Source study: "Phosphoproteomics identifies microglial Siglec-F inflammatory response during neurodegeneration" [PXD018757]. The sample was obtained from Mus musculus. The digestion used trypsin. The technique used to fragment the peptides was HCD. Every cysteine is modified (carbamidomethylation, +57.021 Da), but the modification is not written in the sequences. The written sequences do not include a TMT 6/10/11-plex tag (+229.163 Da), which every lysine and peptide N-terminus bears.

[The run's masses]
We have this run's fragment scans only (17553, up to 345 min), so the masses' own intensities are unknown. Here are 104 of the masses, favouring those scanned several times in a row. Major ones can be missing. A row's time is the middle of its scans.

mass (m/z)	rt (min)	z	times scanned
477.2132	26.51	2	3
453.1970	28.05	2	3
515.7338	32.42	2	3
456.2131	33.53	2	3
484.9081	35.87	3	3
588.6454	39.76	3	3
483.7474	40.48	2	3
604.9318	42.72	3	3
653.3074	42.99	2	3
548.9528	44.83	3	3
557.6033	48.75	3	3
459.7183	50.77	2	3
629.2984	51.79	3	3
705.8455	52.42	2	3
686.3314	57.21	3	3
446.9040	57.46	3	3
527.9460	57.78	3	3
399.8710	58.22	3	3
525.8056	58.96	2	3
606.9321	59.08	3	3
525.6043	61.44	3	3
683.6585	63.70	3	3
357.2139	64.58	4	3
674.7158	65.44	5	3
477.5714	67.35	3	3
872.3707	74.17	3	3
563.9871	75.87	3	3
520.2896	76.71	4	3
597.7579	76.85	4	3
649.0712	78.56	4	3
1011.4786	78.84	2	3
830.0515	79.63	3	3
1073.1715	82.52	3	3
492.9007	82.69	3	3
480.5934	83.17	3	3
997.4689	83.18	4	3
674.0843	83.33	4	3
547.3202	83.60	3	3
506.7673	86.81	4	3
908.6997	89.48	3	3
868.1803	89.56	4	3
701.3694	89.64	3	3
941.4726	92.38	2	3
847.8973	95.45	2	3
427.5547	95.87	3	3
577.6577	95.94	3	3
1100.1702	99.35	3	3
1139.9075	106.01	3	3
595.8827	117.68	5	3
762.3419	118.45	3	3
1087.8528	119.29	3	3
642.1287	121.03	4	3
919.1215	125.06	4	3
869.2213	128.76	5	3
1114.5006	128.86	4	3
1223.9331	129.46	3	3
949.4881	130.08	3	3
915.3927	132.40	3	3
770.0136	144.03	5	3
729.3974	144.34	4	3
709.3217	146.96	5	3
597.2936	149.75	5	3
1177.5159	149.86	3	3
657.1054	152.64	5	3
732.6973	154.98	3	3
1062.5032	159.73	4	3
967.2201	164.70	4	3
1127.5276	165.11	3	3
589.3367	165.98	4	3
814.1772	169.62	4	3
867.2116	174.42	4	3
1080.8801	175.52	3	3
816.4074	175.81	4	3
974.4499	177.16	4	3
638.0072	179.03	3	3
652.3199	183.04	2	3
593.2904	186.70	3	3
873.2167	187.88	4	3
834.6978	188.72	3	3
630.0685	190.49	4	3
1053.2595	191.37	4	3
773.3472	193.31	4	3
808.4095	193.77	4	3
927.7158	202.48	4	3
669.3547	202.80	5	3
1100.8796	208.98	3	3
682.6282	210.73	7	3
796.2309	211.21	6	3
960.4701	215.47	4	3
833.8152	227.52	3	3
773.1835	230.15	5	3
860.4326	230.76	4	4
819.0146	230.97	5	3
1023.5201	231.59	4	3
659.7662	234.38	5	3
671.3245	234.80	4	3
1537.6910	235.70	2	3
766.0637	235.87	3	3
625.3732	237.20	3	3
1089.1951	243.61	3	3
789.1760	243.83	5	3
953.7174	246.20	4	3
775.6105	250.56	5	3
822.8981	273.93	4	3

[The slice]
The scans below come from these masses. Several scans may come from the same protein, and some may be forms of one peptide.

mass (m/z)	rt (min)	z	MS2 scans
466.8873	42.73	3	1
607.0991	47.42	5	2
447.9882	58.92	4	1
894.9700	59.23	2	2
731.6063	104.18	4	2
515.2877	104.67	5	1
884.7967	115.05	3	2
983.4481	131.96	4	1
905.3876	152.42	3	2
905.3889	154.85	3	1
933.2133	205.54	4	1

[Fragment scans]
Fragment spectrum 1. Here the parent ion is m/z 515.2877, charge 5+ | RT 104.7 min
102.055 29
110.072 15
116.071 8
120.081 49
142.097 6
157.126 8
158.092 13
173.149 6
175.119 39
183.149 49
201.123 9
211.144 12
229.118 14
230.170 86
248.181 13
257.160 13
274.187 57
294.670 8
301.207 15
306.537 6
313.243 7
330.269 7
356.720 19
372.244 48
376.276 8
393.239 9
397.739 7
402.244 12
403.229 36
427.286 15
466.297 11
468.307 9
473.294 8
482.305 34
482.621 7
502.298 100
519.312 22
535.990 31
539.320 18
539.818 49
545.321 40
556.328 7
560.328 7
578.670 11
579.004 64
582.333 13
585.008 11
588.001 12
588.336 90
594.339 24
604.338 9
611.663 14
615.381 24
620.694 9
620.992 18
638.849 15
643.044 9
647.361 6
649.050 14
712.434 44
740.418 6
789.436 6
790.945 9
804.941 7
Leading candidate: AAFSKDES(+79.97)KEPIVEVR, 98%
What each peak is:
102.055 29 imm(E)
110.072 15 unknown
116.071 8 unknown
120.081 49 imm(F)
142.097 6 unknown
157.126 8 unknown
158.092 13 y1-NH3
173.149 6 unknown
175.119 39 y1
183.149 49 int PI-CO
201.123 9 int VE-CO
211.144 12 int PI
229.118 14 int VE
230.170 86 cleaved tag
248.181 13 unknown
257.160 13 y2-NH3
274.187 57 y2
294.670 8 unknown
301.207 15 b1
306.537 6 unknown
313.243 7 unknown
330.269 7 unknown
356.720 19 y6^2
372.244 48 b2
376.276 8 unknown
393.239 9 unknown
397.739 7 unknown
402.244 12 unknown
403.229 36 y3
427.286 15 unknown
466.297 11 unknown
468.307 9 unknown
473.294 8 b5-H2O^2
482.305 34 b5^2
482.621 7 unknown
502.298 100 y4
519.312 22 b3
535.990 31 unknown
539.320 18 unknown
539.818 49 b6^2
545.321 40 unknown
556.328 7 unknown
560.328 7 unknown
578.670 11 unknown
579.004 64 unknown
582.333 13 unknown
585.008 11 unknown
588.001 12 unknown
588.336 90 b4-H2O
594.339 24 unknown
604.338 9 b7^2
611.663 14 unknown
615.381 24 y5
620.694 9 unknown
620.992 18 b10^3
638.849 15 b8-H3PO4^2
643.044 9 unknown
647.361 6 unknown
649.050 14 unknown
712.434 44 y6
740.418 6 unknown
789.436 6 unknown
790.945 9 unknown
804.941 7 unknown

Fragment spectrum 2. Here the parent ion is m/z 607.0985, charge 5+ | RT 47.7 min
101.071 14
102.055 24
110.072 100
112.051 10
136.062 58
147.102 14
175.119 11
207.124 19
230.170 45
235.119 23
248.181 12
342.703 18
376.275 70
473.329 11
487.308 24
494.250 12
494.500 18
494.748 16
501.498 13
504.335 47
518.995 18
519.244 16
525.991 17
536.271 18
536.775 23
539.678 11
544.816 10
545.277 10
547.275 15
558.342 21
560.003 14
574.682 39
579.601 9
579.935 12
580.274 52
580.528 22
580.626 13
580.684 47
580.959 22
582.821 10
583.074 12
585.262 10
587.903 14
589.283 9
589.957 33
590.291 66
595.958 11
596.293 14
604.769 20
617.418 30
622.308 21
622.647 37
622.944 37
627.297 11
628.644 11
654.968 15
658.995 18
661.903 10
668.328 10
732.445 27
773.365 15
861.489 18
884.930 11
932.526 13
Leading candidate: RTQS(+79.97)SGQDGRPQEEPHAEDLQK, 65%; or RT(+79.97)QSSGQDGRPQEEPHAEDLQK, 15%; or RTQSS(+79.97)GQDGRPQEEPHAEDLQK, 5%
Too few site-determining ions to place the modification firmly.
What each peak is (best match):
101.071 14 imm(Q)
102.055 24 imm(E)
110.072 100 imm(H)
112.051 10 unknown
136.062 58 unknown
147.102 14 unknown
175.119 11 unknown
207.124 19 unknown
230.170 45 cleaved tag
235.119 23 unknown
248.181 12 unknown
342.703 18 b4-H3PO4^2
376.275 70 y1
473.329 11 unknown
487.308 24 y2-NH3
494.250 12 unknown
494.500 18 unknown
494.748 16 unknown
501.498 13 unknown
504.335 47 y2
518.995 18 unknown
519.244 16 unknown
525.991 17 unknown
536.271 18 b8-H3PO4^2
536.775 23 b8-H3PO4^2+i
539.678 11 unknown
544.816 10 unknown
545.277 10 unknown
547.275 15 unknown
558.342 21 unknown
560.003 14 unknown
574.682 39 unknown
579.601 9 b13^3
579.935 12 b13^3+i
580.274 52 unknown
580.528 22 unknown
580.626 13 unknown
580.684 47 unknown
580.959 22 unknown
582.821 10 unknown
583.074 12 unknown
585.262 10 b8^2
587.903 14 unknown
589.283 9 unknown
589.957 33 unknown
590.291 66 unknown
595.958 11 unknown
596.293 14 unknown
604.769 20 b9-H2O^2
617.418 30 y3
622.308 21 unknown
622.647 37 unknown
622.944 37 unknown
627.297 11 unknown
628.644 11 unknown
654.968 15 b15^3
658.995 18 unknown
661.903 10 unknown
668.328 10 unknown
732.445 27 y4
773.365 15 unknown
861.489 18 y5
884.930 11 unknown
932.526 13 y6

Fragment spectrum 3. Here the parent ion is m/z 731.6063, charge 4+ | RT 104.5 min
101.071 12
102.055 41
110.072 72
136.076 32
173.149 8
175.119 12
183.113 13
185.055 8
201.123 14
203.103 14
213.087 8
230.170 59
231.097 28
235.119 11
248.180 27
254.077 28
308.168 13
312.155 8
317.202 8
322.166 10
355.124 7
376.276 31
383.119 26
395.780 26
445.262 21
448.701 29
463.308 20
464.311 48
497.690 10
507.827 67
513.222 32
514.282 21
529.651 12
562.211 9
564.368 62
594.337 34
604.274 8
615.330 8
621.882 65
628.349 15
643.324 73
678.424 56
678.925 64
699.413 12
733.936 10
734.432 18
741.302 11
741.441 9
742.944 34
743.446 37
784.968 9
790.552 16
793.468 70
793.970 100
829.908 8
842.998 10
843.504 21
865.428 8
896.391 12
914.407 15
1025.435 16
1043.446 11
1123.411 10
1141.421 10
Leading candidate: SQS(+79.97)ESS(+79.97)DEVTELDLSHGKK, 55%; or SQS(+79.97)ES(+79.97)SDEVTELDLSHGKK, 40%
Too few site-determining ions to place the modification firmly.
What each peak is (best match):
101.071 12 imm(Q)
102.055 41 imm(E)
110.072 72 imm(H)
136.076 32 unknown
173.149 8 unknown
175.119 12 unknown
183.113 13 int VT-H2O
185.055 8 unknown
201.123 14 int VT
203.103 14 int TE-CO
213.087 8 int TE-H2O
230.170 59 cleaved tag
231.097 28 int TE
235.119 11 unknown
248.180 27 unknown
254.077 28 unknown
308.168 13 unknown
312.155 8 unknown
317.202 8 b1
322.166 10 unknown
355.124 7 unknown
376.276 31 y1
383.119 26 unknown
395.780 26 y3^2
445.262 21 b2
448.701 29 unknown
463.308 20 unknown
464.311 48 y4^2
497.690 10 unknown
507.827 67 y5^2
513.222 32 unknown
514.282 21 b3-H3PO4
529.651 12 unknown
562.211 9 unknown
564.368 62 y6^2
594.337 34 unknown
604.274 8 unknown
615.330 8 unknown
621.882 65 y7^2
628.349 15 unknown
643.324 73 b4-H3PO4
678.424 56 y8^2
678.925 64 y8^2+i
699.413 12 unknown
733.936 10 y9-H2O^2
734.432 18 y9-NH3^2
741.302 11 b4
741.441 9 unknown
742.944 34 y9^2
743.446 37 y9^2+i
784.968 9 unknown
790.552 16 y3
793.468 70 y10^2
793.970 100 y10^2+i
829.908 8 unknown
842.998 10 y11^2
843.504 21 unknown
865.428 8 unknown
896.391 12 unknown
914.407 15 unknown
1025.435 16 unknown
1043.446 11 unknown
1123.411 10 unknown
1141.421 10 b8-H3PO4

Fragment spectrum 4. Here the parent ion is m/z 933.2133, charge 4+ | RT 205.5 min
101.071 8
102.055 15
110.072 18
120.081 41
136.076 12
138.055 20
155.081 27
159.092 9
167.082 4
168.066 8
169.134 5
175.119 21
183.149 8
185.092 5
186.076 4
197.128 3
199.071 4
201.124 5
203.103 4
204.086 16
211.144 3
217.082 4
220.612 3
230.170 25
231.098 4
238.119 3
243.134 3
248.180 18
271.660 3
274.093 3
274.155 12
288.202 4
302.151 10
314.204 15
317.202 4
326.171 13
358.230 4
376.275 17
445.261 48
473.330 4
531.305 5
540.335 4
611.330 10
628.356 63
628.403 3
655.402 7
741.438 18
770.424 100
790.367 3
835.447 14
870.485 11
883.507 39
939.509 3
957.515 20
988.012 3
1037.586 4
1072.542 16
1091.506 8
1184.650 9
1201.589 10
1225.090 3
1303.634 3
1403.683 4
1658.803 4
Leading candidate: SQPIDIPGFPVCHLNS(+79.97)PGTTTEDSELPGWLR, 90%
What each peak is:
101.071 8 imm(Q)
102.055 15 imm(E)
110.072 18 imm(H)
120.081 41 imm(F)
136.076 12 unknown
138.055 20 unknown
155.081 27 int PG
159.092 9 imm(W)
167.082 4 unknown
168.066 8 unknown
169.134 5 int PV-CO
175.119 21 y1
183.149 8 int PI-CO
185.092 5 int TT-H2O
186.076 4 unknown
197.128 3 int PV
199.071 4 int SE-H2O
201.124 5 unknown
203.103 4 int TT
204.086 16 unknown
211.144 3 int PI
217.082 4 int SE
220.612 3 unknown
230.170 25 cleaved tag
231.098 4 int TE
238.119 3 unknown
243.134 3 int EL
248.180 18 unknown
271.660 3 unknown
274.093 3 unknown
274.155 12 unknown
288.202 4 y2
302.151 10 int PGF
314.204 15 unknown
317.202 4 b1
326.171 13 int PID
358.230 4 unknown
376.275 17 unknown
445.261 48 b2
473.330 4 unknown
531.305 5 y4
540.335 4 unknown
611.330 10 y5-NH3
628.356 63 y5
628.403 3 unknown
655.402 7 b4
741.438 18 y6
770.424 100 b5
790.367 3 unknown
835.447 14 unknown
870.485 11 y7
883.507 39 b6
939.509 3 y8-H2O
957.515 20 y8
988.012 3 unknown
1037.586 4 b8
1072.542 16 y9
1091.506 8 unknown
1184.650 9 b9
1201.589 10 y10
1225.090 3 unknown
1303.634 3 unknown
1403.683 4 y12
1658.803 4 y15

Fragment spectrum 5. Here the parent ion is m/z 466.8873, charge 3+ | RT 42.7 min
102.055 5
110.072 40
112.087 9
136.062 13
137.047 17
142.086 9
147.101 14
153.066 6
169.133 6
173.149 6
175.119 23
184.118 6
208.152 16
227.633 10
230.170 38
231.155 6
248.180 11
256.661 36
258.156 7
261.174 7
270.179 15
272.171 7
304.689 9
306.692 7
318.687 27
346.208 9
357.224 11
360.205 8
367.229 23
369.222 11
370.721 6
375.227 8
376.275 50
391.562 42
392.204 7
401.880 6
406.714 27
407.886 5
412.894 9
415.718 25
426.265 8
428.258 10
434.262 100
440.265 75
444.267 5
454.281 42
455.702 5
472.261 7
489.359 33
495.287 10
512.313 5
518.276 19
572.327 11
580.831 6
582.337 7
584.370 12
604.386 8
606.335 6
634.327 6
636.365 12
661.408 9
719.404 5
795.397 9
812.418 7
Leading candidate: HSIS(+79.97)M(+15.99)PVM(+15.99)R, 70%; or HS(+79.97)ISM(+15.99)PVM(+15.99)R, 30%
Too few site-determining ions to place the modification firmly.
What each peak is (best match):
102.055 5 unknown
110.072 40 imm(H)
112.087 9 imm(R-NH3)
136.062 13 unknown
137.047 17 unknown
142.086 9 unknown
147.101 14 unknown
153.066 6 y2-NH3^2
169.133 6 unknown
173.149 6 unknown
175.119 23 y1
184.118 6 b1^2
208.152 16 unknown
227.633 10 b2^2
230.170 38 cleaved tag
231.155 6 unknown
248.180 11 unknown
256.661 36 unknown
258.156 7 y2-CH4SO
261.174 7 unknown
270.179 15 unknown
272.171 7 unknown
304.689 9 unknown
306.692 7 unknown
318.687 27 b4-H3PO4^2
346.208 9 unknown
357.224 11 y3-CH4SO
360.205 8 unknown
367.229 23 b1
369.222 11 unknown
370.721 6 unknown
375.227 8 unknown
376.275 50 unknown
391.562 42 unknown
392.204 7 b5-H3PO4^2
401.880 6 unknown
406.714 27 unknown
407.886 5 unknown
412.894 9 unknown
415.718 25 unknown
426.265 8 a2
428.258 10 unknown
434.262 100 unknown
440.265 75 unknown
444.267 5 unknown
454.281 42 unknown
455.702 5 unknown
472.261 7 unknown
489.359 33 unknown
495.287 10 unknown
512.313 5 unknown
518.276 19 y4
572.327 11 unknown
580.831 6 unknown
582.337 7 unknown
584.370 12 unknown
604.386 8 unknown
606.335 6 unknown
634.327 6 unknown
636.365 12 b4-H3PO4
661.408 9 unknown
719.404 5 unknown
795.397 9 unknown
812.418 7 unknown

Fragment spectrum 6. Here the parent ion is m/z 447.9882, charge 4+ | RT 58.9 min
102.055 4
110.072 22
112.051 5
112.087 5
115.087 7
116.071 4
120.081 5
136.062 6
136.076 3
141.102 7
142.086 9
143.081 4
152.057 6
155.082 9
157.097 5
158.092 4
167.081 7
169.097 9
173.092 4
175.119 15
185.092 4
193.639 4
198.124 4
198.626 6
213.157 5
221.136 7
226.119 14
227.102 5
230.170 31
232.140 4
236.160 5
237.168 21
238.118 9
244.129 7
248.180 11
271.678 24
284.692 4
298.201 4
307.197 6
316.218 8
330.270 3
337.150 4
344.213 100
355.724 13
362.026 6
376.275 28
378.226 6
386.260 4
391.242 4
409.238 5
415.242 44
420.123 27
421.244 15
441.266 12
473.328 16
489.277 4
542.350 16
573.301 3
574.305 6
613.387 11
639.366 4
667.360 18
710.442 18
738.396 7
Leading candidate: NPPEAATAPAS(+79.97)PK, 99%
What each peak is:
102.055 4 imm(E)
110.072 22 unknown
112.051 5 unknown
112.087 5 unknown
115.087 7 int AA-CO
116.071 4 unknown
120.081 5 unknown
136.062 6 unknown
136.076 3 unknown
141.102 7 int AP-CO
142.086 9 unknown
143.081 4 int AA
152.057 6 unknown
155.082 9 int AT-H2O
157.097 5 unknown
158.092 4 unknown
167.081 7 unknown
169.097 9 int AP
173.092 4 int AT
175.119 15 unknown
185.092 4 unknown
193.639 4 unknown
198.124 4 unknown
198.626 6 unknown
213.157 5 unknown
221.136 7 unknown
226.119 14 int AAT-H2O
227.102 5 int PE
230.170 31 cleaved tag
232.140 4 unknown
236.160 5 unknown
237.168 21 y2^2
238.118 9 unknown
244.129 7 int AAT
248.180 11 unknown
271.678 24 y3-H3PO4^2
284.692 4 unknown
298.201 4 unknown
307.197 6 y4-H3PO4^2
316.218 8 a1
330.270 3 unknown
337.150 4 unknown
344.213 100 b1
355.724 13 y5-H3PO4^2
362.026 6 unknown
376.275 28 y1
378.226 6 unknown
386.260 4 unknown
391.242 4 y6-H3PO4^2
409.238 5 unknown
415.242 44 unknown
420.123 27 unknown
421.244 15 unknown
441.266 12 b2
473.328 16 y2
489.277 4 unknown
542.350 16 y3-H3PO4
573.301 3 unknown
574.305 6 unknown
613.387 11 y4-H3PO4
639.366 4 a4
667.360 18 b4
710.442 18 y5-H3PO4
738.396 7 b5

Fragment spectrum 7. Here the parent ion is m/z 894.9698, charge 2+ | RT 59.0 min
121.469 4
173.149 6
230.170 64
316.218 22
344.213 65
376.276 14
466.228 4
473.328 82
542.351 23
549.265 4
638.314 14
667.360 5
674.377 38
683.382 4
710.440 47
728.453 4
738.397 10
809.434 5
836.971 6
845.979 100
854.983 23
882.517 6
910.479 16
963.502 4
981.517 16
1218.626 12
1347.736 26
Same neutral mass as scan 6, in a different charge state and at about the same time. The peaks in common include that scan's b1, b4, b5, y1 and y2.
Leading candidate: NPPEAATAPAS(+79.97)PK, 99%
What each peak is:
121.469 4 unknown
173.149 6 unknown
230.170 64 cleaved tag
316.218 22 a1
344.213 65 b1
376.276 14 y1
466.228 4 int PPEAA
473.328 82 y2
542.351 23 y3-H3PO4
549.265 4 unknown
638.314 14 unknown
667.360 5 b4
674.377 38 y12-H3PO4^2
683.382 4 unknown
710.440 47 y5-H3PO4
728.453 4 unknown
738.397 10 b5
809.434 5 b6
836.971 6 unknown
845.979 100 parent-H3PO4^2
854.983 23 unknown
882.517 6 y7-H3PO4
910.479 16 b7
963.502 4 b8-H2O
981.517 16 b8
1218.626 12 b11-H3PO4
1347.736 26 y12-H3PO4

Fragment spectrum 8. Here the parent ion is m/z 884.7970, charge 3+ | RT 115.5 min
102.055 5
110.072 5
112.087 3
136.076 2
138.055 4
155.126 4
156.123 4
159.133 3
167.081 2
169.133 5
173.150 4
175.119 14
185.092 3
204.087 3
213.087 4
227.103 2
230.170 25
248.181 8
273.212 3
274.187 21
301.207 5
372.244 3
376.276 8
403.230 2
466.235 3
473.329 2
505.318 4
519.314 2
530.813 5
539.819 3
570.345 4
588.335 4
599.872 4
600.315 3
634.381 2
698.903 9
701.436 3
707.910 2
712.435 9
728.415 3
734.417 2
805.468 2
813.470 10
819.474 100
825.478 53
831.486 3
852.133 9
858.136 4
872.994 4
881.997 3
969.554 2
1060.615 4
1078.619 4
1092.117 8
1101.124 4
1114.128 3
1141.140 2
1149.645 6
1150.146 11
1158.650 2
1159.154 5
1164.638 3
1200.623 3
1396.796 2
Relative to scan 1, the neutral mass is about 79.97 Da heavier. Recurring here: scan 1's b1, b2, b3, y1, y2, y3 and y6.
Leading candidate: AAFS(+79.97)KDES(+79.97)KEPIVEVR, 99%
What each peak is:
102.055 5 imm(E)
110.072 5 unknown
112.087 3 imm(R-NH3)
136.076 2 unknown
138.055 4 unknown
155.126 4 unknown
156.123 4 unknown
159.133 3 unknown
167.081 2 unknown
169.133 5 unknown
173.150 4 unknown
175.119 14 y1
185.092 3 unknown
204.087 3 unknown
213.087 4 unknown
227.103 2 unknown
230.170 25 cleaved tag
248.181 8 unknown
273.212 3 a1
274.187 21 y2
301.207 5 b1
372.244 3 b2
376.276 8 unknown
403.230 2 y3
466.235 3 unknown
473.329 2 unknown
505.318 4 unknown
519.314 2 b3
530.813 5 b6-H3PO4^2
539.819 3 unknown
570.345 4 unknown
588.335 4 b4-H3PO4
599.872 4 y8^2
600.315 3 unknown
634.381 2 y9-H3PO4^2
698.903 9 y10-H3PO4^2
701.436 3 unknown
707.910 2 unknown
712.435 9 y6
728.415 3 unknown
734.417 2 unknown
805.468 2 unknown
813.470 10 unknown
819.474 100 unknown
825.478 53 unknown
831.486 3 unknown
852.133 9 parent-H3PO4^3
858.136 4 unknown
872.994 4 unknown
881.997 3 unknown
969.554 2 unknown
1060.615 4 b6-H3PO4
1078.619 4 unknown
1092.117 8 unknown
1101.124 4 unknown
1114.128 3 unknown
1141.140 2 unknown
1149.645 6 unknown
1150.146 11 unknown
1158.650 2 unknown
1159.154 5 unknown
1164.638 3 unknown
1200.623 3 unknown
1396.796 2 y10-H3PO4

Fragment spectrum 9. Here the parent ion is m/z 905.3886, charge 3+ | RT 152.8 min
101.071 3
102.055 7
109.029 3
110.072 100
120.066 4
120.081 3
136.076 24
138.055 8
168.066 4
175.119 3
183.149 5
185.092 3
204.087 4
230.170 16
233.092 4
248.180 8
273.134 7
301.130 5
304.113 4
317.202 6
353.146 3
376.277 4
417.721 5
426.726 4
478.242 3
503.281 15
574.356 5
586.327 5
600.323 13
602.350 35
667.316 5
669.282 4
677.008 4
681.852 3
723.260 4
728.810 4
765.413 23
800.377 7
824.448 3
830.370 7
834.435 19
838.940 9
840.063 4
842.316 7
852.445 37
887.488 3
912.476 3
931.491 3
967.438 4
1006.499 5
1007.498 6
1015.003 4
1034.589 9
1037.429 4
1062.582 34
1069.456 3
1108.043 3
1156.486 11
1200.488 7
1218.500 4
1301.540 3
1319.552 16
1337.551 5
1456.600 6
Leading candidate: SWVYSPLHYSARPAS(+79.97)DGES(+79.97)DT, 85%; or SWVYSPLHYS(+79.97)ARPASDGES(+79.97)DT, 10%
Too few site-determining ions to place the modification firmly.
What each peak is (best match):
101.071 3 unknown
102.055 7 y1-H2O
109.029 3 unknown
110.072 100 imm(H)
120.066 4 y1
120.081 3 unknown
136.076 24 imm(Y)
138.055 8 unknown
168.066 4 unknown
175.119 3 unknown
183.149 5 unknown
185.092 3 int SP
204.087 4 unknown
230.170 16 cleaved tag
233.092 4 unknown
248.180 8 unknown
273.134 7 int HY-CO
301.130 5 int HY
304.113 4 y3-H3PO4
317.202 6 b1
353.146 3 unknown
376.277 4 unknown
417.721 5 unknown
426.726 4 unknown
478.242 3 int YSAR
503.281 15 b2
574.356 5 a3
586.327 5 unknown
600.323 13 b8^2
602.350 35 b3
667.316 5 unknown
669.282 4 unknown
677.008 4 unknown
681.852 3 b9^2
723.260 4 unknown
728.810 4 unknown
765.413 23 b4
800.377 7 unknown
824.448 3 a5
830.370 7 unknown
834.435 19 b5-H2O
838.940 9 b12^2
840.063 4 unknown
842.316 7 unknown
852.445 37 b5
887.488 3 unknown
912.476 3 unknown
931.491 3 b6-H2O
967.438 4 unknown
1006.499 5 unknown
1007.498 6 unknown
1015.003 4 b16-H3PO4^2
1034.589 9 a7
1037.429 4 unknown
1062.582 34 b7
1069.456 3 unknown
1108.043 3 b18-H3PO4^2
1156.486 11 unknown
1200.488 7 unknown
1218.500 4 unknown
1301.540 3 unknown
1319.552 16 unknown
1337.551 5 unknown
1456.600 6 unknown

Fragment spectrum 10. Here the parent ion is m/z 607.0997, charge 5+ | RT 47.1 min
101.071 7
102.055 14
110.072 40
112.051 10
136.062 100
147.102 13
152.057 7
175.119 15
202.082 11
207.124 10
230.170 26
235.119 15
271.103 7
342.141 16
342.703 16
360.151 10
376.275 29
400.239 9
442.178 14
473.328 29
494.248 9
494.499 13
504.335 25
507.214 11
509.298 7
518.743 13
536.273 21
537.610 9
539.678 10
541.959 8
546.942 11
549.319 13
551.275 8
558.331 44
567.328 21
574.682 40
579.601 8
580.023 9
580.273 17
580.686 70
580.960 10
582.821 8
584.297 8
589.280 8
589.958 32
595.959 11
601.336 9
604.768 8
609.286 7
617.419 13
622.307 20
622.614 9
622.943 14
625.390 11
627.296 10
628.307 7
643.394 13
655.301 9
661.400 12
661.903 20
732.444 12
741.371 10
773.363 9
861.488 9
Leading candidate: RTQS(+79.97)SGQDGRPQEEPHAEDLQK, 65%; or RT(+79.97)QSSGQDGRPQEEPHAEDLQK, 15%; or RTQSS(+79.97)GQDGRPQEEPHAEDLQK, 5%
Too few site-determining ions to place the modification firmly.
What each peak is (best match):
101.071 7 imm(Q)
102.055 14 imm(E)
110.072 40 imm(H)
112.051 10 unknown
136.062 100 unknown
147.102 13 unknown
152.057 7 unknown
175.119 15 unknown
202.082 11 unknown
207.124 10 unknown
230.170 26 cleaved tag
235.119 15 unknown
271.103 7 unknown
342.141 16 unknown
342.703 16 b4-H3PO4^2
360.151 10 unknown
376.275 29 y1
400.239 9 unknown
442.178 14 unknown
473.328 29 unknown
494.248 9 unknown
494.499 13 unknown
504.335 25 y2
507.214 11 unknown
509.298 7 unknown
518.743 13 b7-H2O^2
536.273 21 b8-H3PO4^2
537.610 9 unknown
539.678 10 unknown
541.959 8 unknown
546.942 11 unknown
549.319 13 unknown
551.275 8 unknown
558.331 44 unknown
567.328 21 unknown
574.682 40 unknown
579.601 8 b13^3
580.023 9 unknown
580.273 17 unknown
580.686 70 unknown
580.960 10 unknown
582.821 8 unknown
584.297 8 unknown
589.280 8 unknown
589.958 32 unknown
595.959 11 unknown
601.336 9 unknown
604.768 8 b9-H2O^2
609.286 7 unknown
617.419 13 y3
622.307 20 unknown
622.614 9 b14^3
622.943 14 b14^3+i
625.390 11 unknown
627.296 10 unknown
628.307 7 unknown
643.394 13 unknown
655.301 9 unknown
661.400 12 unknown
661.903 20 unknown
732.444 12 y4
741.371 10 unknown
773.363 9 unknown
861.488 9 y5

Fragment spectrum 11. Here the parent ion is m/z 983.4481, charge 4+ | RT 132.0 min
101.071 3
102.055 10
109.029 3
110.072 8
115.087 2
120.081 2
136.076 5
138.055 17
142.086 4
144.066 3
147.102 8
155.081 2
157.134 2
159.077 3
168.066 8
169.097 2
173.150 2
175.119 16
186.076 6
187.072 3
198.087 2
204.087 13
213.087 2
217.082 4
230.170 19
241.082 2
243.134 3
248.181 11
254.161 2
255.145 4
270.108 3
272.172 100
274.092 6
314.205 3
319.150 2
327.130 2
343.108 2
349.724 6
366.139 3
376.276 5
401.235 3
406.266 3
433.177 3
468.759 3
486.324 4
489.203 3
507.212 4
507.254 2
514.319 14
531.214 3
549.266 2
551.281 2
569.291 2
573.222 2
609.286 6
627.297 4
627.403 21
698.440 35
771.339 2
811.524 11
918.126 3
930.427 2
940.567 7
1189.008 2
Leading candidate: NGILAIEGTGSDVDDDMS(+79.97)GDEKQDNESNVDPR, 65%; or NGILAIEGTGS(+79.97)DVDDDMSGDEKQDNESNVDPR, 15%; or NGILAIEGT(+79.97)GSDVDDDMSGDEKQDNESNVDPR, 10%; or something unlisted, 10%
Too few site-determining ions to place the modification firmly.
What each peak is (best match):
101.071 3 imm(Q)
102.055 10 imm(E)
109.029 3 unknown
110.072 8 unknown
115.087 2 unknown
120.081 2 unknown
136.076 5 unknown
138.055 17 unknown
142.086 4 unknown
144.066 3 unknown
147.102 8 unknown
155.081 2 unknown
157.134 2 unknown
159.077 3 int GT
168.066 8 unknown
169.097 2 unknown
173.150 2 unknown
175.119 16 y1
186.076 6 unknown
187.072 3 int EG
198.087 2 unknown
204.087 13 unknown
213.087 2 int DP
217.082 4 int ES
230.170 19 cleaved tag
241.082 2 unknown
243.134 3 int IE
248.181 11 unknown
254.161 2 y2-H2O
255.145 4 y2-NH3
270.108 3 unknown
272.172 100 y2
274.092 6 unknown
314.205 3 unknown
319.150 2 unknown
327.130 2 unknown
343.108 2 unknown
349.724 6 unknown
366.139 3 unknown
376.276 5 unknown
401.235 3 b2
406.266 3 unknown
433.177 3 unknown
468.759 3 unknown
486.324 4 a3
489.203 3 unknown
507.212 4 unknown
507.254 2 unknown
514.319 14 b3
531.214 3 unknown
549.266 2 unknown
551.281 2 unknown
569.291 2 unknown
573.222 2 unknown
609.286 6 unknown
627.297 4 unknown
627.403 21 b4
698.440 35 b5
771.339 2 unknown
811.524 11 b6
918.126 3 unknown
930.427 2 y8
940.567 7 b7
1189.008 2 y19-H3PO4^2

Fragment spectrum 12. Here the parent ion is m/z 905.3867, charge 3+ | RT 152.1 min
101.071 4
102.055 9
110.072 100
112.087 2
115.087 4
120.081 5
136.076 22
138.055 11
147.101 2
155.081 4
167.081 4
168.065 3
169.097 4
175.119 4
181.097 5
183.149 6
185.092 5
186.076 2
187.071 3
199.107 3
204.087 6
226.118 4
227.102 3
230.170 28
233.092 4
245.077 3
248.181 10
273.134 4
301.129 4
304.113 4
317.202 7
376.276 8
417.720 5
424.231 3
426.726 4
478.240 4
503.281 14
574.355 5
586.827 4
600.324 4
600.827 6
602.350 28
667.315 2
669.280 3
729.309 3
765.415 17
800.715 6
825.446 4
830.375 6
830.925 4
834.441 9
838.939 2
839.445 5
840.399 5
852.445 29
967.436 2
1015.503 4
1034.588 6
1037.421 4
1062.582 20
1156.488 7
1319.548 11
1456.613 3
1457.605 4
Leading candidate: SWVYSPLHYSARPAS(+79.97)DGES(+79.97)DT, 30%; or SWVYSPLHY(+79.97)S(+79.97)ARPASDGESDT, 15%; or SWVYSPLHY(+79.97)SARPASDGES(+79.97)DT, 10%; or SWVYSPLHYSARPAS(+79.97)DGESDT(+79.97), 10%; or something unlisted, 35%
Too few site-determining ions to place the modification firmly.
What each peak is (best match):
101.071 4 unknown
102.055 9 y1-H2O
110.072 100 imm(H)
112.087 2 imm(R-NH3)
115.087 4 unknown
120.081 5 unknown
136.076 22 imm(Y)
138.055 11 unknown
147.101 2 unknown
155.081 4 unknown
167.081 4 int SP-H2O
168.065 3 unknown
169.097 4 int PA
175.119 4 unknown
181.097 5 unknown
183.149 6 unknown
185.092 5 int SP
186.076 2 unknown
187.071 3 int GE
199.107 3 unknown
204.087 6 unknown
226.118 4 unknown
227.102 3 unknown
230.170 28 cleaved tag
233.092 4 unknown
245.077 3 unknown
248.181 10 unknown
273.134 4 int HY-CO
301.129 4 int HY
304.113 4 y3-H3PO4
317.202 7 b1
376.276 8 unknown
417.720 5 unknown
424.231 3 unknown
426.726 4 unknown
478.240 4 int YSAR
503.281 14 b2
574.355 5 a3
586.827 4 unknown
600.324 4 b8^2
600.827 6 b8^2+i
602.350 28 b3
667.315 2 unknown
669.280 3 unknown
729.309 3 unknown
765.415 17 b4
800.715 6 unknown
825.446 4 unknown
830.375 6 unknown
830.925 4 unknown
834.441 9 b5-H2O
838.939 2 b12^2
839.445 5 unknown
840.399 5 unknown
852.445 29 b5
967.436 2 unknown
1015.503 4 unknown
1034.588 6 a7
1037.421 4 unknown
1062.582 20 b7
1156.488 7 unknown
1319.548 11 unknown
1456.613 3 unknown
1457.605 4 unknown

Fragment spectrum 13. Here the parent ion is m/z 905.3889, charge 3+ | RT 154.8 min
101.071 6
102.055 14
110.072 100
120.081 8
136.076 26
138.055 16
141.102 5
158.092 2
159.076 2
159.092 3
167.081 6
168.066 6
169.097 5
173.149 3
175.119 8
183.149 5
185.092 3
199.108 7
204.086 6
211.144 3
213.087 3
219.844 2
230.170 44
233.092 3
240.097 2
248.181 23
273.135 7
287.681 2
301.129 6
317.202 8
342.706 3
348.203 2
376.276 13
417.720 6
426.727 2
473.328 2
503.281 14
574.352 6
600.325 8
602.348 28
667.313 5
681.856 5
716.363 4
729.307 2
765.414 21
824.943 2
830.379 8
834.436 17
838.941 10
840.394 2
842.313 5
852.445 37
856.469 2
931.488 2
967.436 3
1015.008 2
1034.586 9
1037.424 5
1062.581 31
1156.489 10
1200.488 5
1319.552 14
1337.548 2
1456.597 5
The same precursor as scan 9, but 2 min later. The peaks in common include scan 9's b2, b3, b4, b5, b7, b8^2, b9^2 and b12^2.
Leading candidate: SWVYSPLHYSARPAS(+79.97)DGES(+79.97)DT, 50%; or SWVYSPLHYS(+79.97)ARPASDGES(+79.97)DT, 25%; or SWVYSPLHYSARPAS(+79.97)DGESDT(+79.97), 10%; or SWVYSPLHYS(+79.97)ARPASDGESDT(+79.97), 5%
Too few site-determining ions to place the modification firmly.
What each peak is (best match):
101.071 6 unknown
102.055 14 y1-H2O
110.072 100 imm(H)
120.081 8 unknown
136.076 26 imm(Y)
138.055 16 unknown
141.102 5 int PA-CO
158.092 2 unknown
159.076 2 int SA
159.092 3 imm(W)
167.081 6 int SP-H2O
168.066 6 unknown
169.097 5 int PA
173.149 3 unknown
175.119 8 unknown
183.149 5 int PL-CO
185.092 3 int SP
199.108 7 unknown
204.086 6 unknown
211.144 3 int PL
213.087 3 unknown
219.844 2 unknown
230.170 44 cleaved tag
233.092 3 unknown
240.097 2 unknown
248.181 23 unknown
273.135 7 int HY-CO
287.681 2 unknown
301.129 6 int HY
317.202 8 b1
342.706 3 unknown
348.203 2 int PLH
376.276 13 unknown
417.720 6 unknown
426.727 2 unknown
473.328 2 unknown
503.281 14 b2
574.352 6 a3
600.325 8 b8^2
602.348 28 b3
667.313 5 unknown
681.856 5 b9^2
716.363 4 b10-H2O^2
729.307 2 unknown
765.414 21 b4
824.943 2 unknown
830.379 8 unknown
834.436 17 b5-H2O
838.941 10 b12^2
840.394 2 unknown
842.313 5 unknown
852.445 37 b5
856.469 2 unknown
931.488 2 b6-H2O
967.436 3 unknown
1015.008 2 b16-H3PO4^2
1034.586 9 a7
1037.424 5 unknown
1062.581 31 b7
1156.489 10 unknown
1200.488 5 unknown
1319.552 14 unknown
1337.548 2 unknown
1456.597 5 unknown

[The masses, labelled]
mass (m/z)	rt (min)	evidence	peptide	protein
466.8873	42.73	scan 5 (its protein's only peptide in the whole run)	HSIS(+79.97)M(+15.99)PVM(+15.99)R (site uncertain)	Tpd52l2 (rests on one peptide)
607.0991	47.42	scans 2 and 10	RTQS(+79.97)SGQDGRPQEEPHAEDLQK (site uncertain)	Pip5k1c (or a close relative)
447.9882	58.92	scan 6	NPPEAATAPAS(+79.97)PK	Ncam1
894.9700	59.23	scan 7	NPPEAATAPAS(+79.97)PK	Ncam1
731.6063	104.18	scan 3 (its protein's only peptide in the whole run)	SQS(+79.97)ESS(+79.97)DEVTELDLSHGKK (site uncertain)	C2cd5 (rests on one peptide)
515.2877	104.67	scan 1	AAFSKDES(+79.97)KEPIVEVR	Ncam1
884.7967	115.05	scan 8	AAFS(+79.97)KDES(+79.97)KEPIVEVR	Ncam1
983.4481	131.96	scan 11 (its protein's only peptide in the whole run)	NGILAIEGTGSDVDDDMS(+79.97)GDEKQDNESNVDPR (site uncertain)	Usp9x (rests on one peptide)
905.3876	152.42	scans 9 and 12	SWVYSPLHYSARPAS(+79.97)DGES(+79.97)DT (site uncertain)	Pip5k1c (or a close relative)
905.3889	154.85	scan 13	SWVYSPLHYSARPAS(+79.97)DGES(+79.97)DT (site uncertain)	Pip5k1c (or a close relative)
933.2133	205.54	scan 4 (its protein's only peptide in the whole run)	SQPIDIPGFPVCHLNS(+79.97)PGTTTEDSELPGWLR	Map3k5 (rests on one peptide)

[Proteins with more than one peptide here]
- Scans 1, 6, 7 and 8: 2 peptides of Neural cell adhesion molecule 1 (Ncam1, P13595). These scans cover residues 767-782 and 995-1007 of its 1115 residues.
- Scans 2, 9, 10 and 13: 2 peptides of Isoform 2 of Phosphatidylinositol 4-phosphate 5-kinase type-1 gamma (Pip5k1c, O70161-2). These scans cover residues 491-512 and 607-627 of its 627 residues. Each could also come from a close relative. Scan 12 may belong here too.